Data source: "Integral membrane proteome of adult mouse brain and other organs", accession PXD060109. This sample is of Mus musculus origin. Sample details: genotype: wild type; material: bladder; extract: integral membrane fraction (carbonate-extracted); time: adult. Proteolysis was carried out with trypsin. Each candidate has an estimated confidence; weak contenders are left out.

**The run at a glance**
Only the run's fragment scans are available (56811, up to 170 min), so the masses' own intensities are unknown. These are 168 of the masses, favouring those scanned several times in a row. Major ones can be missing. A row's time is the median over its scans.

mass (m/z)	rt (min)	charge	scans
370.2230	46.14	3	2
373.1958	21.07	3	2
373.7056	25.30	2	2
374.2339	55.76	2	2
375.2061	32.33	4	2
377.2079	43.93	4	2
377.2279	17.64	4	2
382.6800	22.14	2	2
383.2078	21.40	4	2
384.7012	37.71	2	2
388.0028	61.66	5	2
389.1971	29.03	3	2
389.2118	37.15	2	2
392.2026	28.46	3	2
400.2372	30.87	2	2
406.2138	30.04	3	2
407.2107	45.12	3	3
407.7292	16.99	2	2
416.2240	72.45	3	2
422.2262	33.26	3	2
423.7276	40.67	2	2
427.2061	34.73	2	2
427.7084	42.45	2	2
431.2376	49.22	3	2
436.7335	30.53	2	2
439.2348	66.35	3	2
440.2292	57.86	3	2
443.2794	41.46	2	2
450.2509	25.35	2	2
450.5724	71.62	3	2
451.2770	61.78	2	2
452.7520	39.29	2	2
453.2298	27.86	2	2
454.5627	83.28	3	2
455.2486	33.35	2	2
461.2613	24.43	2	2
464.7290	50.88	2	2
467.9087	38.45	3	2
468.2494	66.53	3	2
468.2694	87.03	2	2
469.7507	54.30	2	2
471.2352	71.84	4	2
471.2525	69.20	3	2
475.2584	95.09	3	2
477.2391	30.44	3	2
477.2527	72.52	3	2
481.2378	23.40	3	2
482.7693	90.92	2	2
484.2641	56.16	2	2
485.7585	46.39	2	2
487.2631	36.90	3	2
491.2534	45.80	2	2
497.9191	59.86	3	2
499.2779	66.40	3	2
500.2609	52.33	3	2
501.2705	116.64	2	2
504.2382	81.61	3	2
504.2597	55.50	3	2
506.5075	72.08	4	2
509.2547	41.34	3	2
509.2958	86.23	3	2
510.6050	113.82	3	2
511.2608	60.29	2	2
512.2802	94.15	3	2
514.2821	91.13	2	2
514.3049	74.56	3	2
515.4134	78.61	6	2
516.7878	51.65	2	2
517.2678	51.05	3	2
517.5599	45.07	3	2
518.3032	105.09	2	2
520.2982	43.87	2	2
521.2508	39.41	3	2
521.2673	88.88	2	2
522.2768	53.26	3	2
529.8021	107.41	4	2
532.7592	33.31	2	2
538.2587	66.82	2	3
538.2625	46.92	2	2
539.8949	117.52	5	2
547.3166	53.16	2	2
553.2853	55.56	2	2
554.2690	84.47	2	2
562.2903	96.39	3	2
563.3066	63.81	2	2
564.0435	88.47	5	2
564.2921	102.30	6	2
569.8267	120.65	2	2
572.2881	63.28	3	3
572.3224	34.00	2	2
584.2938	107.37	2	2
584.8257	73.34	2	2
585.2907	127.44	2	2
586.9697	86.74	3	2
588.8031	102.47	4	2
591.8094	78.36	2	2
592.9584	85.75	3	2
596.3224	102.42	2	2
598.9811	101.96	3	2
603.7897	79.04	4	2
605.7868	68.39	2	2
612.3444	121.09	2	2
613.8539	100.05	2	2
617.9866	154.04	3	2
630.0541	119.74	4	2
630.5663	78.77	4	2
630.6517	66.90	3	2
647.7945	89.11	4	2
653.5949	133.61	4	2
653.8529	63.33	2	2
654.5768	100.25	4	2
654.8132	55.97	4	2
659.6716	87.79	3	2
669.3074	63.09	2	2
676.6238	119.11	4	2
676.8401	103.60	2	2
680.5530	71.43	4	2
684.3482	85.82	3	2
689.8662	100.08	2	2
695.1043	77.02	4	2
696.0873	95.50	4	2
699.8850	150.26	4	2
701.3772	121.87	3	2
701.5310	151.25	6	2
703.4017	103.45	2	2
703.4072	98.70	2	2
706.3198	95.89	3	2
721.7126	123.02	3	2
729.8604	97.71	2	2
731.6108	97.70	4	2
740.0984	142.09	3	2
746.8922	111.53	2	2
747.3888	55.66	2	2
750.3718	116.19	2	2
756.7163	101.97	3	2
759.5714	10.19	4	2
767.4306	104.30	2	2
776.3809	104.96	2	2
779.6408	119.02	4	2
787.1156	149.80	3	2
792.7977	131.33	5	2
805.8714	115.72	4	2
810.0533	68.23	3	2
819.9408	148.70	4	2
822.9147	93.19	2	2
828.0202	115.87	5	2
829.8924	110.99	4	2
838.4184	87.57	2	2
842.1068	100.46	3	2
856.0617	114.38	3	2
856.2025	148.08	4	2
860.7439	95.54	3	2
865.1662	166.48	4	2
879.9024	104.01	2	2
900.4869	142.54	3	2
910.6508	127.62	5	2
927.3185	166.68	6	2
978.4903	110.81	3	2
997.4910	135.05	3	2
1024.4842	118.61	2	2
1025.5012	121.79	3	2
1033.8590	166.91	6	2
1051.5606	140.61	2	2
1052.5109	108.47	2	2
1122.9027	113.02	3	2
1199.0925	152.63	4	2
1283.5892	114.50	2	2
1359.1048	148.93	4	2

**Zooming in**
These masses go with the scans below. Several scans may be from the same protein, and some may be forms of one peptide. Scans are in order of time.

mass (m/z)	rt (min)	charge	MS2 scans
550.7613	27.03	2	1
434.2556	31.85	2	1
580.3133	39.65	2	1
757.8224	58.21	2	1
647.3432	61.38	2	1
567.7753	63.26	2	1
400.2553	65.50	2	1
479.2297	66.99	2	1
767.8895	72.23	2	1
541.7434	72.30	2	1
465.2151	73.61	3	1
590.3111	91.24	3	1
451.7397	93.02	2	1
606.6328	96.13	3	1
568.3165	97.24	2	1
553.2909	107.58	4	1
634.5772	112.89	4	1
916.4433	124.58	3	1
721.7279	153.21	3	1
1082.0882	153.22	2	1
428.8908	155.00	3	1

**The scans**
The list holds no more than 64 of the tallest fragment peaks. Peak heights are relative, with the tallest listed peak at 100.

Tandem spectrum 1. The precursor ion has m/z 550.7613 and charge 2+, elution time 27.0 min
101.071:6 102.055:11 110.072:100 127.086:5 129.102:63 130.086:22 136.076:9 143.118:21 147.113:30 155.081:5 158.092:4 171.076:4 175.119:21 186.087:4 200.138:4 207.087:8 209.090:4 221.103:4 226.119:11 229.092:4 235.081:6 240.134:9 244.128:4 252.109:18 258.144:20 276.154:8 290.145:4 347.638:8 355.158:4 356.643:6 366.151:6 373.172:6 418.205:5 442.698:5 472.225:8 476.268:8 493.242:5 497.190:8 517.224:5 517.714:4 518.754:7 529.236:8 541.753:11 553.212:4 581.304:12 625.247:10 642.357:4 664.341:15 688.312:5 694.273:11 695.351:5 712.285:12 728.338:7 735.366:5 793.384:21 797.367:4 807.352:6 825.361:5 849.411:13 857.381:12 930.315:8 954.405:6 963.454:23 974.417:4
Peptide call: HNNMQSLEK
Confidence: near certain
Protein: Serine palmitoyltransferase 2 (Sptlc2, P97363)
Identified fragments: 110.072 -> H immonium | 129.102 -> y1-H2O | 147.113 -> y1 | 963.454 -> y8 | 130.086 -> y1-NH3 | 258.144 -> y2-H2O | 252.109 -> b2 | 849.411 -> y7 | 712.285 -> b6 | 694.273 -> b6-H2O | 541.753 -> prec-H2O++ | 102.055 -> E immonium | 625.247 -> b5 | 276.154 -> y2 | 497.190 -> b4 | 476.268 -> y4 | 347.638 -> b6-H2O++ | 954.405 -> b8 | 807.352 -> b7-H2O | 356.643 -> b6++ | 235.081 -> b2-NH3 | 101.071 -> Q immonium | 366.151 -> b3 | 825.361 -> b7 | 735.366 -> y6 | 797.367 -> a7 | 229.092 -> internal-NN

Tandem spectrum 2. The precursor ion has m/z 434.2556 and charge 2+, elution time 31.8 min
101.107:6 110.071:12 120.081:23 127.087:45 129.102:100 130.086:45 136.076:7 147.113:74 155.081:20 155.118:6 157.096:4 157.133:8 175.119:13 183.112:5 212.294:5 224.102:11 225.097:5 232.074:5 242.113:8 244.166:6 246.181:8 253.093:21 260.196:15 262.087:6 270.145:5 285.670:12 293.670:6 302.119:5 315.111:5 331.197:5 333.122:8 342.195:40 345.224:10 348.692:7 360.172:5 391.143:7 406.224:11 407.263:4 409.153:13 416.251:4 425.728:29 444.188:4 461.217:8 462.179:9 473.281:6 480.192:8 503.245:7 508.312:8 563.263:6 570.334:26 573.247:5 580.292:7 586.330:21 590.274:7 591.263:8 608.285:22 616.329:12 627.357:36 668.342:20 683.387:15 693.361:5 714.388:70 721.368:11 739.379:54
Peptide call: no confident match
Some peaks fit a peptide that may have been co-isolated: GPSGPQGIR/2 at m/z 434.74, with 155.081 -> b2 | 175.119 -> y1 | 242.113 -> b3 | 345.224 -> y3 | 473.281 -> y4 | 570.334 -> y5 | 627.357 -> y6 | 714.388 -> y7

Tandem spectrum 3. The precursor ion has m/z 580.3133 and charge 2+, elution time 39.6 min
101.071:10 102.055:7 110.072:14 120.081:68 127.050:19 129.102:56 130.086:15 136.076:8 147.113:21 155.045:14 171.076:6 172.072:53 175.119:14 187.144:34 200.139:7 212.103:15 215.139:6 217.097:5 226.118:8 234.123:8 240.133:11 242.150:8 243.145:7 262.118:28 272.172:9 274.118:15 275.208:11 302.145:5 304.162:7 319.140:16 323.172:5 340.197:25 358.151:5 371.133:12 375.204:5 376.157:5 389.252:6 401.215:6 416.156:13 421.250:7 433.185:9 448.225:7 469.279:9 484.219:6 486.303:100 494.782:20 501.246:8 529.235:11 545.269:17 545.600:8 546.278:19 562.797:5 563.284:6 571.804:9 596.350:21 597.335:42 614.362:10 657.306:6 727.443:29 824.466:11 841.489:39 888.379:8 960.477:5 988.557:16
Peptide call: GNFNIQPNKK
Confidence: near certain
Protein: NADH-cytochrome b5 reductase 1 (Cyb5r1, Q9DB73)
Identified fragments: 486.303 -> y4 | 120.081 -> F immonium | 129.102 -> y1-H2O | 172.072 -> b2 | 597.335 -> y5-NH3 | 841.489 -> y7 | 727.443 -> y6 | 262.118 -> internal-NF | 340.197 -> internal-PNK | 147.113 -> y1 | 494.782 -> y8++ | 988.557 -> y8 | 319.140 -> b3 | 212.103 -> internal-PN | 130.086 -> y1-NH3 | 155.045 -> b2-NH3 | 416.156 -> b4-NH3 | 529.235 -> b5-NH3 | 824.466 -> y7-NH3 | 275.208 -> y2 | 101.071 -> Q immonium | 614.362 -> y5 | 571.804 -> prec-NH3++ | 469.279 -> y4-NH3 | 433.185 -> b4 | 234.123 -> internal-NF-CO | 242.150 -> internal-IQ | 226.118 -> internal-QP | 421.250 -> y7++ | 243.145 -> internal-NK | 389.252 -> y3 | 375.204 -> internal-FNI

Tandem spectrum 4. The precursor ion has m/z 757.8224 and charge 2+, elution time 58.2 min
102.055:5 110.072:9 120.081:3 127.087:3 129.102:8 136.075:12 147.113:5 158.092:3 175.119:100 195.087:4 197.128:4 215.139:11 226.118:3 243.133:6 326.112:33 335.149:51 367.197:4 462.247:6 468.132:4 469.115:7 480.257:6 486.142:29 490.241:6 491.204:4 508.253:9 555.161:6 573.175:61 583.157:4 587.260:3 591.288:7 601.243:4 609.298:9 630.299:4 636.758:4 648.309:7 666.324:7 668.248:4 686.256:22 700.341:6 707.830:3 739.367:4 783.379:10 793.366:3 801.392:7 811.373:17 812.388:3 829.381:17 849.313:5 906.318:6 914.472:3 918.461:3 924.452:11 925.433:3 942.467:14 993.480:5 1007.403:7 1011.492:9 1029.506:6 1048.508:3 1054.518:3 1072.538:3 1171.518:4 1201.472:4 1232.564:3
Peptide call: ELAGHTGYLSC(+57.02)C(+47.98)R
Confidence: very likely
Protein: Guanine nucleotide-binding protein G(I)/G(S)/G(T) subunit beta-1 (Gnb1, P62874)
Identified fragments: 175.119 -> y1 | 573.175 -> y4 | 326.112 -> y2 | 486.142 -> y3 | 686.256 -> y5 | 829.381 -> b8 | 811.373 -> b8-H2O | 942.467 -> b9 | 136.075 -> Y immonium | 215.139 -> a2 | 924.452 -> b9-H2O | 110.072 -> H immonium | 1011.492 -> b10-H2O | 508.253 -> b5 | 609.298 -> b6 | 801.392 -> a8 | 591.288 -> b6-H2O | 469.115 -> y3-NH3 | 648.309 -> b7-H2O | 666.324 -> b7 | 1007.403 -> y8 | 490.241 -> b5-H2O | 1029.506 -> b10 | 480.257 -> a5 | 243.133 -> b2 | 555.161 -> y4-H2O | 102.055 -> a1 | 849.313 -> y6 | 636.758 -> y11++ | 601.243 -> y10++ | 1201.472 -> y10 | 195.087 -> internal-GH | 668.248 -> y5-H2O | 468.132 -> y3-H2O | 1171.518 -> b11-H2O | 914.472 -> a9 | 158.092 -> y1-NH3

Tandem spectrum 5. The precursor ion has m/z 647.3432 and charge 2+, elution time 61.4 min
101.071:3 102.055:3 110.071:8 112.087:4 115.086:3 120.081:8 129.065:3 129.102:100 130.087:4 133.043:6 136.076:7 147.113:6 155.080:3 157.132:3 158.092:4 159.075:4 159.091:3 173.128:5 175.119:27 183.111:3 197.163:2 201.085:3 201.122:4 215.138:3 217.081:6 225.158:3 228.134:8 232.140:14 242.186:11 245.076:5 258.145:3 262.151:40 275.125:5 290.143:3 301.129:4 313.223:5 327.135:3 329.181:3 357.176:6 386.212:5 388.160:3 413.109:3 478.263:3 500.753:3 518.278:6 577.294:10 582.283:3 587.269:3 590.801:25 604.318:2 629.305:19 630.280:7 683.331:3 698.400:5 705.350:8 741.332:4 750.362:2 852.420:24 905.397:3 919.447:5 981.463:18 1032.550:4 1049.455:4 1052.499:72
Peptide call: IKAEFQSLDSR
Confidence: near certain
Protein: C-type lectin domain family 10 member A (Clec10a, P49300)
Identified fragments: 1052.499 -> y9 | 262.151 -> y2 | 175.119 -> y1 | 590.801 -> y10++ | 852.420 -> y7 | 981.463 -> y8 | 242.186 -> b2 | 577.294 -> y5 | 705.350 -> y6 | 120.081 -> F immonium | 173.128 -> internal-SL-CO | 313.223 -> b3 | 158.092 -> y1-NH3 | 201.122 -> internal-SL | 112.087 -> R-NH3 immonium | 101.071 -> Q immonium | 102.055 -> E immonium | 225.158 -> b2-NH3 | 201.085 -> internal-AE | 183.111 -> internal-SL-H2O | 329.181 -> internal-KAE | 582.283 -> y10-NH3++

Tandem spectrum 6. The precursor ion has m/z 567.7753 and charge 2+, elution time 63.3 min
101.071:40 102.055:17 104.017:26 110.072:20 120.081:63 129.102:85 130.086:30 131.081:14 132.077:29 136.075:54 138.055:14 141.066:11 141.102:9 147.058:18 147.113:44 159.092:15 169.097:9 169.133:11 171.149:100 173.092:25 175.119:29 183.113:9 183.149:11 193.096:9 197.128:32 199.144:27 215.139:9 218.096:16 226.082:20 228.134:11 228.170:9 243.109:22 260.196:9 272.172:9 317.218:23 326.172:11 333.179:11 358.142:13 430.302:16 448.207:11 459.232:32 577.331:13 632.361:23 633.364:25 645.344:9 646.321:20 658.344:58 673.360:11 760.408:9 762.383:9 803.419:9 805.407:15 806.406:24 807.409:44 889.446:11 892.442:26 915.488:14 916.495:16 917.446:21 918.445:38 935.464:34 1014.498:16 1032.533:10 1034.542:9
Peptide call: NQSFPLDADK
Confidence: near certain
Protein: Phospholipid-transporting ATPase IC (Atp8b1, Q148W0)
Identified fragments: 129.102 -> y1-H2O | 120.081 -> F immonium | 658.344 -> y6 | 147.113 -> y1 | 101.071 -> Q immonium | 130.086 -> y1-NH3 | 892.442 -> y8 | 243.109 -> b2 | 226.082 -> b2-NH3 | 805.407 -> y7 | 448.207 -> y4 | 326.172 -> internal-PLD | 333.179 -> y3

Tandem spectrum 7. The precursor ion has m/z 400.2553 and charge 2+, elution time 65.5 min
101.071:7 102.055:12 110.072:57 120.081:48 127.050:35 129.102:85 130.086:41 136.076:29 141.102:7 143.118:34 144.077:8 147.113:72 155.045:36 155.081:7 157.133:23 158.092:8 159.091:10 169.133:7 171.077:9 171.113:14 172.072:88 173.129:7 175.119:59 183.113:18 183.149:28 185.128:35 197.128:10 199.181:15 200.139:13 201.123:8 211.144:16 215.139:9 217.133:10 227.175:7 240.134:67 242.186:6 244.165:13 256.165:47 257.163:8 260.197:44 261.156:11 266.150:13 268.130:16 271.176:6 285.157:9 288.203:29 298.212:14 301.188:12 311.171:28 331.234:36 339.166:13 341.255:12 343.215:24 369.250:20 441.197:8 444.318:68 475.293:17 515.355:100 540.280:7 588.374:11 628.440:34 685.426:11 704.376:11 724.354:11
Peptide call: GNIALAIK
Confidence: near certain
Protein: Hydroxysteroid dehydrogenase-like protein 2 (Hsdl2, Q2TPA8)
Identified fragments: 515.355 -> y5 | 172.072 -> b2 | 129.102 -> y1-H2O | 147.113 -> y1 | 444.318 -> y4 | 256.165 -> internal-ALA | 260.197 -> y2 | 130.086 -> y1-NH3 | 331.234 -> y3 | 155.045 -> b2-NH3 | 628.440 -> y6 | 369.250 -> internal-IALA | 268.130 -> b3-NH3 | 298.212 -> internal-IAL | 339.166 -> b4-NH3 | 285.157 -> b3 | 257.163 -> a3 | 144.077 -> a2 | 242.186 -> y2-H2O

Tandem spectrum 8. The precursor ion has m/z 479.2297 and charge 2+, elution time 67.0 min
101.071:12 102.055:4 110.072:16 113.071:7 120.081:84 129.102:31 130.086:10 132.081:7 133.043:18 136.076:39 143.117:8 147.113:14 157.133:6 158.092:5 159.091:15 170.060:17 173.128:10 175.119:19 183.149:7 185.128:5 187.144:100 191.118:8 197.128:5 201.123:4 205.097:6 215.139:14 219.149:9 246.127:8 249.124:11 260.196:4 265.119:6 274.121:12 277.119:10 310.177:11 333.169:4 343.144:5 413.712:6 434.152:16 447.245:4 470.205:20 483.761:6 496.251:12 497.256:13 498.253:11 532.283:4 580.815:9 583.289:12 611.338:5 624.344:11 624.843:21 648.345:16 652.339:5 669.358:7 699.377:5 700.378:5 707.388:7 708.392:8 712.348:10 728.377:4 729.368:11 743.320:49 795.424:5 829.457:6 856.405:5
Peptide call: TLC(+57.02)LC(+57.02)YK
Confidence: near certain
Protein: Phospholipid-transporting ATPase IC (Atp8b1, Q148W0)
Identified fragments: 187.144 -> a2 | 743.320 -> y5 | 136.076 -> Y immonium | 129.102 -> y1-H2O | 470.205 -> y3 | 133.043 -> C(cam) immonium | 434.152 -> internal-C(+57.02)LC(+57.02) | 147.113 -> y1 | 215.139 -> b2 | 583.289 -> y4 | 310.177 -> y2 | 130.086 -> y1-NH3 | 197.128 -> b2-H2O | 856.405 -> y6

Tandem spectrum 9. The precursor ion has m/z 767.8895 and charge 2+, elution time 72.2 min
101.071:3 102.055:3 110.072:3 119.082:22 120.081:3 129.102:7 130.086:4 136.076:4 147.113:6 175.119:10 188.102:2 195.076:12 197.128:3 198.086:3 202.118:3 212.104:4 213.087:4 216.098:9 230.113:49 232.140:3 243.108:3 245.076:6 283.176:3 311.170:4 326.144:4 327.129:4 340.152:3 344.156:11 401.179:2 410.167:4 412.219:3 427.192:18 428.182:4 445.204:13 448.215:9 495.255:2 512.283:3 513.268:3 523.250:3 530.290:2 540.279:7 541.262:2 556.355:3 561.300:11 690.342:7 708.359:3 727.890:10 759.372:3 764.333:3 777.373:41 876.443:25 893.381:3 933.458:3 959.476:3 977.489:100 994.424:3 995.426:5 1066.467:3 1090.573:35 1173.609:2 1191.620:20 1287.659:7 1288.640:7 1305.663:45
Peptide call: TQNTITVSELGSER
Confidence: near certain
Protein: Phospholipid-transporting ATPase IC (Atp8b1, Q148W0)
Identified fragments: 977.489 -> y9 | 230.113 -> b2 | 1305.663 -> y12 | 777.373 -> y7 | 1090.573 -> y10 | 876.443 -> y8 | 1191.620 -> y11 | 427.192 -> b4-H2O | 445.204 -> b4 | 344.156 -> b3 | 561.300 -> y5 | 175.119 -> y1 | 216.098 -> internal-NT | 448.215 -> y4 | 540.279 -> b5-H2O | 1288.640 -> y12-NH3 | 690.342 -> y6 | 1287.659 -> y12-H2O | 213.087 -> b2-NH3 | 327.129 -> b3-NH3 | 212.104 -> b2-H2O | 326.144 -> b3-H2O | 428.182 -> b4-NH3 | 959.476 -> y9-H2O | 198.086 -> internal-NT-H2O | 759.372 -> prec-NH3++ | 102.055 -> E immonium | 202.118 -> a2 | 243.108 -> internal-QN | 101.071 -> Q immonium | 708.359 -> y13-H2O++ | 541.262 -> b5-NH3 | 188.102 -> internal-NT-CO | 1173.609 -> y11-H2O

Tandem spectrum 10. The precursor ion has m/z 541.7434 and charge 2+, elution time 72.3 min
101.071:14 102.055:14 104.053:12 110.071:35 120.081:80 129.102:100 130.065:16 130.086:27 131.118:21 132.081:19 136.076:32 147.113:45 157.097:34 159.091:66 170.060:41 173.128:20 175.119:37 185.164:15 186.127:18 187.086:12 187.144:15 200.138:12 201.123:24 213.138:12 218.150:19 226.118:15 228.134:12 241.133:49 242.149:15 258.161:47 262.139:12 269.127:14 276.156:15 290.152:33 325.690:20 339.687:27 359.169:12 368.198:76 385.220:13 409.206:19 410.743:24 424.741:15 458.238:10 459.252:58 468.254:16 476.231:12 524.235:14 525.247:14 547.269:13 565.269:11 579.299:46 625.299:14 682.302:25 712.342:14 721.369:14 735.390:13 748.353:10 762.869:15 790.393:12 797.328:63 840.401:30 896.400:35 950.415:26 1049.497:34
Peptide call: WVDGTDFDK
Confidence: near certain
Protein: a variant or close relative of C-type lectin domain family 10 member A (Clec10a, P49300)
Identified fragments: 129.102 -> y1-H2O | 120.081 -> F immonium | 159.091 -> W immonium | 797.328 -> y7 | 258.161 -> a2 | 147.113 -> y1 | 896.400 -> y8 | 130.086 -> y1-NH3 | 682.302 -> y6 | 409.206 -> y3 | 524.235 -> y4 | 262.139 -> y2
Another precursor seems to contribute: VGAFTVVC(+57.02)KDAEEAK/3 at m/z 541.94, with 157.097 -> b2 | 218.150 -> y2 | 228.134 -> b3 | 476.231 -> y4 | 547.269 -> y5 | 790.393 -> y7 | 950.415 -> y8

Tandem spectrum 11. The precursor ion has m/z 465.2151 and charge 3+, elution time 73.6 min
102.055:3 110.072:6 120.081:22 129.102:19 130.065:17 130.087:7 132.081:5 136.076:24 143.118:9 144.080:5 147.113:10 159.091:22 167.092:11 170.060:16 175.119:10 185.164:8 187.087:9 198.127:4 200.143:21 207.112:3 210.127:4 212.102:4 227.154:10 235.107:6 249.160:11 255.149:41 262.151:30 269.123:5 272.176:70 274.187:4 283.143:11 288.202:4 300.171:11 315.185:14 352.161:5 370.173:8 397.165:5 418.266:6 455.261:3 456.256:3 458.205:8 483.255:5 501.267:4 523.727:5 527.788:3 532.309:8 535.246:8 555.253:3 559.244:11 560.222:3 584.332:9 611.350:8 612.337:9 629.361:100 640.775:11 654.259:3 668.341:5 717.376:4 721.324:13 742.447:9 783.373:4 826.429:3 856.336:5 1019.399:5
Peptide call: IYAMH(+57.02)WGTDSR
Confidence: very likely
Protein: Guanine nucleotide-binding protein G(I)/G(S)/G(T) subunit beta-1 (Gnb1, P62874) (or a close relative)
Identified fragments: 262.151 -> y2 | 136.076 -> Y immonium | 159.091 -> W immonium | 721.324 -> y6 | 559.244 -> y9++ | 249.160 -> a2 | 640.775 -> y10++ | 175.119 -> y1 | 458.205 -> y7++ | 535.246 -> y5 | 110.072 -> H immonium | 523.727 -> y8++ | 397.165 -> internal-AMH(+57.02) | 352.161 -> y6-H2O++

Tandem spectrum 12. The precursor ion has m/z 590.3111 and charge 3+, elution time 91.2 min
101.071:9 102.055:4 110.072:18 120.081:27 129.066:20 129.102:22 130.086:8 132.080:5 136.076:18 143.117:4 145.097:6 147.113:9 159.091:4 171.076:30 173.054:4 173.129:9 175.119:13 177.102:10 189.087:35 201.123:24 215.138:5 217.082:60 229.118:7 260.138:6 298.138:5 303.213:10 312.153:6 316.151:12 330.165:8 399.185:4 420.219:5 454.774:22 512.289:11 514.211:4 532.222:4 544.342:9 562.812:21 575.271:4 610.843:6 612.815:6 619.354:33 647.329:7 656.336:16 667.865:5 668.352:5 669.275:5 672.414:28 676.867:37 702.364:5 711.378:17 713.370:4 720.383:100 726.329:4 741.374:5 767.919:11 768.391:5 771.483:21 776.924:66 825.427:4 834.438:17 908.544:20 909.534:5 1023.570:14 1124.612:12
Peptide call: TDLSDLTDHVQQLRK
Confidence: near certain
Protein: C-type lectin domain family 10 member A (Clec10a, P49300)
Identified fragments: 720.383 -> y12++ | 776.924 -> y13++ | 217.082 -> b2 | 676.867 -> y11++ | 189.087 -> a2 | 619.354 -> y10++ | 672.414 -> y5 | 201.123 -> internal-LS | 454.774 -> y7++ | 129.102 -> y1-H2O | 771.483 -> y6 | 562.812 -> y9++ | 908.544 -> y7 | 110.072 -> H immonium | 834.438 -> y14++ | 711.378 -> y12-H2O++ | 1023.570 -> y8 | 316.151 -> internal-DLS | 1124.612 -> y9 | 512.289 -> y8++ | 767.919 -> y13-H2O++ | 303.213 -> y2 | 101.071 -> Q immonium | 173.129 -> internal-LS-CO | 147.113 -> y1 | 330.165 -> b3 | 130.086 -> y1-NH3 | 229.118 -> internal-DL | 312.153 -> b3-H2O | 610.843 -> y10-NH3++ | 668.352 -> y11-NH3++ | 215.138 -> internal-LT | 667.865 -> y11-H2O++ | 298.138 -> internal-DLS-H2O | 514.211 -> b5-H2O | 399.185 -> b4-H2O | 532.222 -> b5 | 825.427 -> y14-H2O++

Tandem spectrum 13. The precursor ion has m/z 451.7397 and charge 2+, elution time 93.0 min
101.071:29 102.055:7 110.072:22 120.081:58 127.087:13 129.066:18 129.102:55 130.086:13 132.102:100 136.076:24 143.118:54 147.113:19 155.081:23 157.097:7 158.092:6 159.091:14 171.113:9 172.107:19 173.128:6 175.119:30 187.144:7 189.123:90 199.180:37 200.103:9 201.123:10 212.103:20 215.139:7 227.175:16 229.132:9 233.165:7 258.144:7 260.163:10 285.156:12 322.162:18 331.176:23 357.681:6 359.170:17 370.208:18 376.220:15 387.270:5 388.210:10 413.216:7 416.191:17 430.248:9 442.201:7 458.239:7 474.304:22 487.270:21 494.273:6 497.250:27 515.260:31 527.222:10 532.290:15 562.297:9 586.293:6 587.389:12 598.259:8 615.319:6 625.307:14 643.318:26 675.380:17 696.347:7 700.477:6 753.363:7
Peptide call: GPGFGVQAGL
Confidence: near certain
Protein: NADH dehydrogenase [ubiquinone] flavoprotein 2, mitochondrial (Ndufv2, Q9D6J6)
Identified fragments: 132.102 -> y1 | 189.123 -> y2 | 120.081 -> F immonium | 515.260 -> b6 | 101.071 -> Q immonium | 497.250 -> b6-H2O | 643.318 -> b7 | 331.176 -> a4 | 155.081 -> b2 | 212.103 -> b3 | 370.208 -> y4-H2O | 416.191 -> b5 | 359.170 -> b4 | 625.307 -> b7-H2O | 127.087 -> a2 | 285.156 -> internal-GVQ | 260.163 -> y3 | 171.113 -> y2-H2O | 753.363 -> b9-H2O | 696.347 -> b8-H2O | 458.239 -> internal-PGFGV | 615.319 -> a7

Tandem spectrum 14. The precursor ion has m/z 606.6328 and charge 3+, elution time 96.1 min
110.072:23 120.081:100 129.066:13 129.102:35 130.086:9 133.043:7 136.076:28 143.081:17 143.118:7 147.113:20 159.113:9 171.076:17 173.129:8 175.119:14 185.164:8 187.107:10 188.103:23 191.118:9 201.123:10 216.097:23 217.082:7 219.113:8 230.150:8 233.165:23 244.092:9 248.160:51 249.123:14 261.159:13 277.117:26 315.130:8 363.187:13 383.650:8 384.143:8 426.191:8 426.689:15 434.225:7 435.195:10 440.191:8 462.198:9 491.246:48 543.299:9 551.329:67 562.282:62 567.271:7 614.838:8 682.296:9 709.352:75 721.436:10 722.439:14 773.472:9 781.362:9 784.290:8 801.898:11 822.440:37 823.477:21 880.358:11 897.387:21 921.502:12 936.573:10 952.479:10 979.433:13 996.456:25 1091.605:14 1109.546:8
Peptide call: NTDVC(+57.02)HGLVIFAGADTK
Confidence: near certain
Protein: Phospholipid-transporting ATPase IC (Atp8b1, Q148W0)
Identified fragments: 120.081 -> F immonium | 709.352 -> y7 | 562.282 -> y6 | 248.160 -> y2 | 491.246 -> y5 | 822.440 -> y8 | 129.102 -> y1-H2O | 996.456 -> b9 | 188.103 -> a2 | 233.165 -> internal-IF-CO | 110.072 -> H immonium | 216.097 -> b2 | 897.387 -> b8 | 147.113 -> y1 | 1091.605 -> y11 | 363.187 -> y3 | 129.066 -> internal-AG | 261.159 -> internal-IF | 979.433 -> b9-NH3 | 921.502 -> y9 | 801.898 -> y15++ | 880.358 -> b8-NH3 | 244.092 -> internal-GAD | 130.086 -> y1-NH3 | 191.118 -> internal-FA-CO | 219.113 -> internal-FA | 230.150 -> y2-H2O | 440.191 -> b8-H2O++ | 614.838 -> y12++ | 383.650 -> b7-H2O++ | 1109.546 -> b10 | 315.130 -> internal-AGAD | 384.143 -> b7-NH3++ | 217.082 -> internal-TD | 133.043 -> C(cam) immonium | 434.225 -> y4

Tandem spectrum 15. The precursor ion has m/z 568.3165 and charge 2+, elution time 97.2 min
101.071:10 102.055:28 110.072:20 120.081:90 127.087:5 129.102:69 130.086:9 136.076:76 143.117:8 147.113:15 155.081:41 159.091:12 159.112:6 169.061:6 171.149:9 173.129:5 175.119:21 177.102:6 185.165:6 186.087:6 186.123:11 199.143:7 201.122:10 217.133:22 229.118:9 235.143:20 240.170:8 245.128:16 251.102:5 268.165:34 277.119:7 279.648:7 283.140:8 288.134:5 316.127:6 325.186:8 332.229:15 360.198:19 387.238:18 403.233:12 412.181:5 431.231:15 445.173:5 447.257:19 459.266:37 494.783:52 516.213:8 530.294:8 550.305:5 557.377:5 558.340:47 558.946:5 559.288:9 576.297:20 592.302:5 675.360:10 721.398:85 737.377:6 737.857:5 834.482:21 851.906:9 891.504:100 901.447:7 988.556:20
Peptide call: FPGLYVVGQR
Confidence: near certain
Protein: Phospholipid-transporting ATPase IC (Atp8b1, Q148W0)
Identified fragments: 891.504 -> y8 | 120.081 -> F immonium | 721.398 -> y6 | 136.076 -> Y immonium | 494.783 -> y9++ | 558.340 -> y5 | 155.081 -> internal-PG | 459.266 -> y4 | 268.165 -> internal-PGL | 217.133 -> a2 | 175.119 -> y1 | 834.482 -> y7 | 988.556 -> y9 | 360.198 -> y3 | 245.128 -> b2 | 431.231 -> internal-PGLY | 101.071 -> Q immonium | 171.149 -> internal-VV-CO | 530.294 -> internal-PGLYV | 199.143 -> internal-VV | 186.087 -> internal-GQ | 127.087 -> internal-PG-CO

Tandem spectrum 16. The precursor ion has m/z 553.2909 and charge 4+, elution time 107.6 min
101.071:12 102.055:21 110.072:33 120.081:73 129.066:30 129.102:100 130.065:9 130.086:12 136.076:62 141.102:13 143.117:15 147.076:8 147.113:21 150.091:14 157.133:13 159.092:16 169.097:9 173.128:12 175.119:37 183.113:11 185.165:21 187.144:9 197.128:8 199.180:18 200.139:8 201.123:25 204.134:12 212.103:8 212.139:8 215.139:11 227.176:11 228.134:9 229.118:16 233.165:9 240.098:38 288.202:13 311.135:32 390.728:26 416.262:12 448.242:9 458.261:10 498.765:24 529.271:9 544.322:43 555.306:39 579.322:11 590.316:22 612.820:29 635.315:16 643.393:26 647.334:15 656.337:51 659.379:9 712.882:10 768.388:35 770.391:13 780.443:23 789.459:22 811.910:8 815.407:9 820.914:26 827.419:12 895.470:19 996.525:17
Peptide call: EQALKTDLSDLTDHVQQLR
Confidence: near certain
Protein: C-type lectin domain family 10 member A (Clec10a, P49300)
Identified fragments: 656.337 -> y11++ | 544.322 -> y4 | 555.306 -> y9++ | 240.098 -> b2-H2O | 175.119 -> y1 | 768.388 -> b7-H2O | 110.072 -> H immonium | 311.135 -> b3-H2O | 612.820 -> y10++ | 390.728 -> y6++ | 820.914 -> y14++ | 643.393 -> y5 | 201.123 -> internal-LS | 498.765 -> y8++ | 780.443 -> y6 | 590.316 -> y15+++ | 102.055 -> a1 | 895.470 -> y7 | 996.525 -> y8 | 229.118 -> internal-DL | 647.334 -> y11-H2O++ | 288.202 -> y2 | 770.391 -> y13++ | 101.071 -> Q immonium | 416.262 -> y3 | 173.128 -> internal-LS-CO | 215.139 -> internal-LT | 183.113 -> internal-LS-H2O | 458.261 -> internal-LKTD | 712.882 -> y12++ | 228.134 -> internal-VQ | 187.144 -> internal-LT-CO | 448.242 -> y7++ | 200.139 -> internal-VQ-CO | 811.910 -> y14-H2O++ | 197.128 -> internal-LT-H2O

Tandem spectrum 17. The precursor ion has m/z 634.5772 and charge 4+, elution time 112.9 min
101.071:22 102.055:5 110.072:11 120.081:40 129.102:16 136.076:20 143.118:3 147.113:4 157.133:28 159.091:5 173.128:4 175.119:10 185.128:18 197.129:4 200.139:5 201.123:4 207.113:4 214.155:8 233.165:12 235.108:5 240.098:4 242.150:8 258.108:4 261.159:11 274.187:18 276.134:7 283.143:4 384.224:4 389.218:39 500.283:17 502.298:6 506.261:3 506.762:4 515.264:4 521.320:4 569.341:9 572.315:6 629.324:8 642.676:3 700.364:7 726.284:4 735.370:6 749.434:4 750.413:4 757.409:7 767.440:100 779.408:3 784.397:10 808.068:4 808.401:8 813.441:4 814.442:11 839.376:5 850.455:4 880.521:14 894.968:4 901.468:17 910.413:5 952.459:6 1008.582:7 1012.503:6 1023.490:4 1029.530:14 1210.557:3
Peptide call: LAFYDHYLIEQIQSGKEPEVR
Confidence: near certain
Protein: Phospholipid-transporting ATPase IC (Atp8b1, Q148W0)
Identified fragments: 120.081 -> F immonium | 157.133 -> a2 | 101.071 -> Q immonium | 136.076 -> Y immonium | 274.187 -> y2 | 185.128 -> b2 | 500.283 -> y4 | 901.468 -> y8 | 1029.530 -> y9 | 814.442 -> y7 | 110.072 -> H immonium | 175.119 -> y1 | 784.397 -> y19+++ | 242.150 -> internal-QI | 808.401 -> y20+++ iso1 | 629.324 -> y5 | 214.155 -> internal-QI-CO | 757.409 -> y6 | 700.364 -> y12++ | 1012.503 -> y9-NH3 | 735.370 -> y18+++ | 102.055 -> E immonium | 910.413 -> b7 | 1023.490 -> b8 | 258.108 -> internal-EQ | 813.441 -> y14++ | 808.068 -> y20+++ | 894.968 -> y15++ | 240.098 -> internal-EQ-H2O | 506.762 -> y9-NH3++ | 515.264 -> y9++ | 642.676 -> y16+++ | 506.261 -> y9-H2O++
Another precursor seems to contribute: LFQLPTPPLSR/2 at m/z 634.87, with 261.159 -> b2 | 389.218 -> b3 | 502.298 -> b4 | 569.341 -> y5 | 767.440 -> y7 | 880.521 -> y8 | 1008.582 -> y9

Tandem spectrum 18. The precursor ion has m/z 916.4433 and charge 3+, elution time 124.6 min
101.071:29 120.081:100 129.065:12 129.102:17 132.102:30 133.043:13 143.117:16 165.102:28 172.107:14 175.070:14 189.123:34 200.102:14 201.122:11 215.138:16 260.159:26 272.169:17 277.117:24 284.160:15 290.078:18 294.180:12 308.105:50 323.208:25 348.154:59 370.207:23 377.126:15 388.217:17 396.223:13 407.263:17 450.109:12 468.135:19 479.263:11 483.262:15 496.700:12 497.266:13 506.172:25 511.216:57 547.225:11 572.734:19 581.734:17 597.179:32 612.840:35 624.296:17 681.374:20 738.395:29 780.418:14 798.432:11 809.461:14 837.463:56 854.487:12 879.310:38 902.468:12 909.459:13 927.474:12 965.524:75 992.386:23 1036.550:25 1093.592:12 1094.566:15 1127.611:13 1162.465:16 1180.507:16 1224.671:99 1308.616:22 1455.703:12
Against scan 13, this peptide measures about 1844.84 Da heavier. Recurring here: that scan's y1, y2 and y3.
Peptide call: FC(+57.02)C(+57.02)EPAGGLTSLTEPPKGPGFGVQAGL
Confidence: very likely
Protein: NADH dehydrogenase [ubiquinone] flavoprotein 2, mitochondrial (Ndufv2, Q9D6J6)
Identified fragments: 120.081 -> F immonium | 1224.671 -> y13 | 308.105 -> b2 | 879.310 -> b8 | 612.840 -> y13++ | 189.123 -> y2 | 597.179 -> b4 | 132.102 -> y1 | 101.071 -> Q immonium | 260.159 -> y3 | 323.208 -> internal-PPK | 370.207 -> y4-H2O | 992.386 -> b9 | 1308.616 -> b26++ | 468.135 -> b3 | 388.217 -> y4 | 1162.465 -> b11-H2O | 133.043 -> C(cam) immonium | 396.223 -> internal-PAGGL | 1127.611 -> y12 | 902.468 -> y10 | 450.109 -> internal-C(+57.02)C(+57.02)E

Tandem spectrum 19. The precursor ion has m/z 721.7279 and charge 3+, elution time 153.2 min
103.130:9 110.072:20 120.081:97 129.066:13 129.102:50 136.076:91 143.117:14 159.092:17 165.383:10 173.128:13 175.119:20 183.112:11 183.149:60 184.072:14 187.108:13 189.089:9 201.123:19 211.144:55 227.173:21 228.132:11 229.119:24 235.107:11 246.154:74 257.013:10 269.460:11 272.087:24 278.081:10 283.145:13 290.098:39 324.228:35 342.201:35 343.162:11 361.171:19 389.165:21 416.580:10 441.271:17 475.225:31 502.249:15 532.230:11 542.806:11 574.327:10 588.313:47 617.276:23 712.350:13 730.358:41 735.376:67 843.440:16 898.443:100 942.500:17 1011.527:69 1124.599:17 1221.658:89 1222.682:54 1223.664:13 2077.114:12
Peptide call: SSDVLDILVPILYFLNDAR
Confidence: near certain
Protein: Protein HID1 (Hid1, Q8R1F6)
Identified fragments: 898.443 -> y7 | 120.081 -> F immonium | 136.076 -> Y immonium | 1221.658 -> y10 | 246.154 -> y2 | 1011.527 -> y8 | 735.376 -> y6 | 183.149 -> internal-PI-CO | 211.144 -> internal-PI | 588.313 -> y5 | 730.358 -> b7 | 290.098 -> b3 | 342.201 -> internal-LDI | 324.228 -> internal-PIL | 475.225 -> y4 | 272.087 -> b3-H2O | 229.119 -> internal-LD | 617.276 -> b6 | 227.173 -> internal-IL | 389.165 -> b4 | 175.119 -> y1 | 361.171 -> a4 | 201.123 -> internal-LD-CO | 942.500 -> b9 | 441.271 -> internal-VLDI | 1124.599 -> y9 | 843.440 -> b8 | 502.249 -> b5 | 712.350 -> b7-H2O | 343.162 -> internal-LND | 228.132 -> internal-LN

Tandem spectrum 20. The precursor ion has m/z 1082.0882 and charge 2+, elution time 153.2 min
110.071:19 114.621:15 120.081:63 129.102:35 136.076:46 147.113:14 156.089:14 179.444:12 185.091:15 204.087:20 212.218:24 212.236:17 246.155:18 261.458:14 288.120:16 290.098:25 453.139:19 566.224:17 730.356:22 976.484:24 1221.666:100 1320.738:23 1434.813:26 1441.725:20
Same neutral mass as scan 19, in a different charge state and at about the same time. The peaks in common include that scan's b3, b7, y2 and y10.
Peptide call: SSDVLDILVPILYFLNDAR
Confidence: very likely
Protein: Protein HID1 (Hid1, Q8R1F6)
Identified fragments: 1221.666 -> y10 | 120.081 -> F immonium | 136.076 -> Y immonium | 290.098 -> b3 | 1320.738 -> y11 | 730.356 -> b7 | 246.155 -> y2

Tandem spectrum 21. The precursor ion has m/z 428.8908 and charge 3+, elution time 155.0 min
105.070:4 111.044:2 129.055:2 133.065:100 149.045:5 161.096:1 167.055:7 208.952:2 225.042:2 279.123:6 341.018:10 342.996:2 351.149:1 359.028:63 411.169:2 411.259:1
Peptide call: unassigned

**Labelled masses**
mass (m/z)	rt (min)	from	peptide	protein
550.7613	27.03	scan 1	HNNMQSLEK	Sptlc2
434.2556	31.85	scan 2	unassigned	-
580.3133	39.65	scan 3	GNFNIQPNKK	Cyb5r1
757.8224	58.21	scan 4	ELAGHTGYLSC(+57.02)C(+47.98)R	Gnb1
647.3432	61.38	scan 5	IKAEFQSLDSR	Clec10a
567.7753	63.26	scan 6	NQSFPLDADK	Atp8b1
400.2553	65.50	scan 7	GNIALAIK	Hsdl2
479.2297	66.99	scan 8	TLC(+57.02)LC(+57.02)YK	Atp8b1
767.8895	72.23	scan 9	TQNTITVSELGSER	Atp8b1
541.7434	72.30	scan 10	WVDGTDFDK	a variant or close relative of Clec10a
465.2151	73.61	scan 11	IYAMH(+57.02)WGTDSR	Gnb1 (or a close relative)
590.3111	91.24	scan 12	TDLSDLTDHVQQLRK	Clec10a
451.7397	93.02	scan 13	GPGFGVQAGL	Ndufv2
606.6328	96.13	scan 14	NTDVC(+57.02)HGLVIFAGADTK	Atp8b1
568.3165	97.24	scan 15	FPGLYVVGQR	Atp8b1
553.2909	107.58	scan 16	EQALKTDLSDLTDHVQQLR	Clec10a
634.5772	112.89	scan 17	LAFYDHYLIEQIQSGKEPEVR	Atp8b1
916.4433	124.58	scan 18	FC(+57.02)C(+57.02)EPAGGLTSLTEPPKGPGFGVQAGL	Ndufv2
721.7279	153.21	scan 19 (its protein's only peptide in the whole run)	SSDVLDILVPILYFLNDAR	Hid1 (rests on one peptide)
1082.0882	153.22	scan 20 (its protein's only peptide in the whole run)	SSDVLDILVPILYFLNDAR	Hid1 (rests on one peptide)
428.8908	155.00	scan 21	unassigned	-

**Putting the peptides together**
- Scans 4 and 11: 2 peptides of Guanine nucleotide-binding protein G(I)/G(S)/G(T) subunit beta-1 (Gnb1, P62874). These scans cover residues 58-68 and 138-150 of its 340 residues. 1 of the peptides could also come from a close relative.
- Scans 5, 10, 12 and 16: 4 peptides of C-type lectin domain family 10 member A (Clec10a, P49300) or of its close relatives.
- Scans 6, 8, 9, 14, 15 and 17: 6 peptides of Phospholipid-transporting ATPase IC (Atp8b1, Q148W0). These scans cover residues 283-292, 302-318, 505-525, 573-586, 653-659 and 1015-1024 of its 1251 residues.
- Scans 13 and 18: 2 peptides of NADH dehydrogenase [ubiquinone] flavoprotein 2, mitochondrial (Ndufv2, Q9D6J6). These scans cover residues 222-248 of its 248 residues.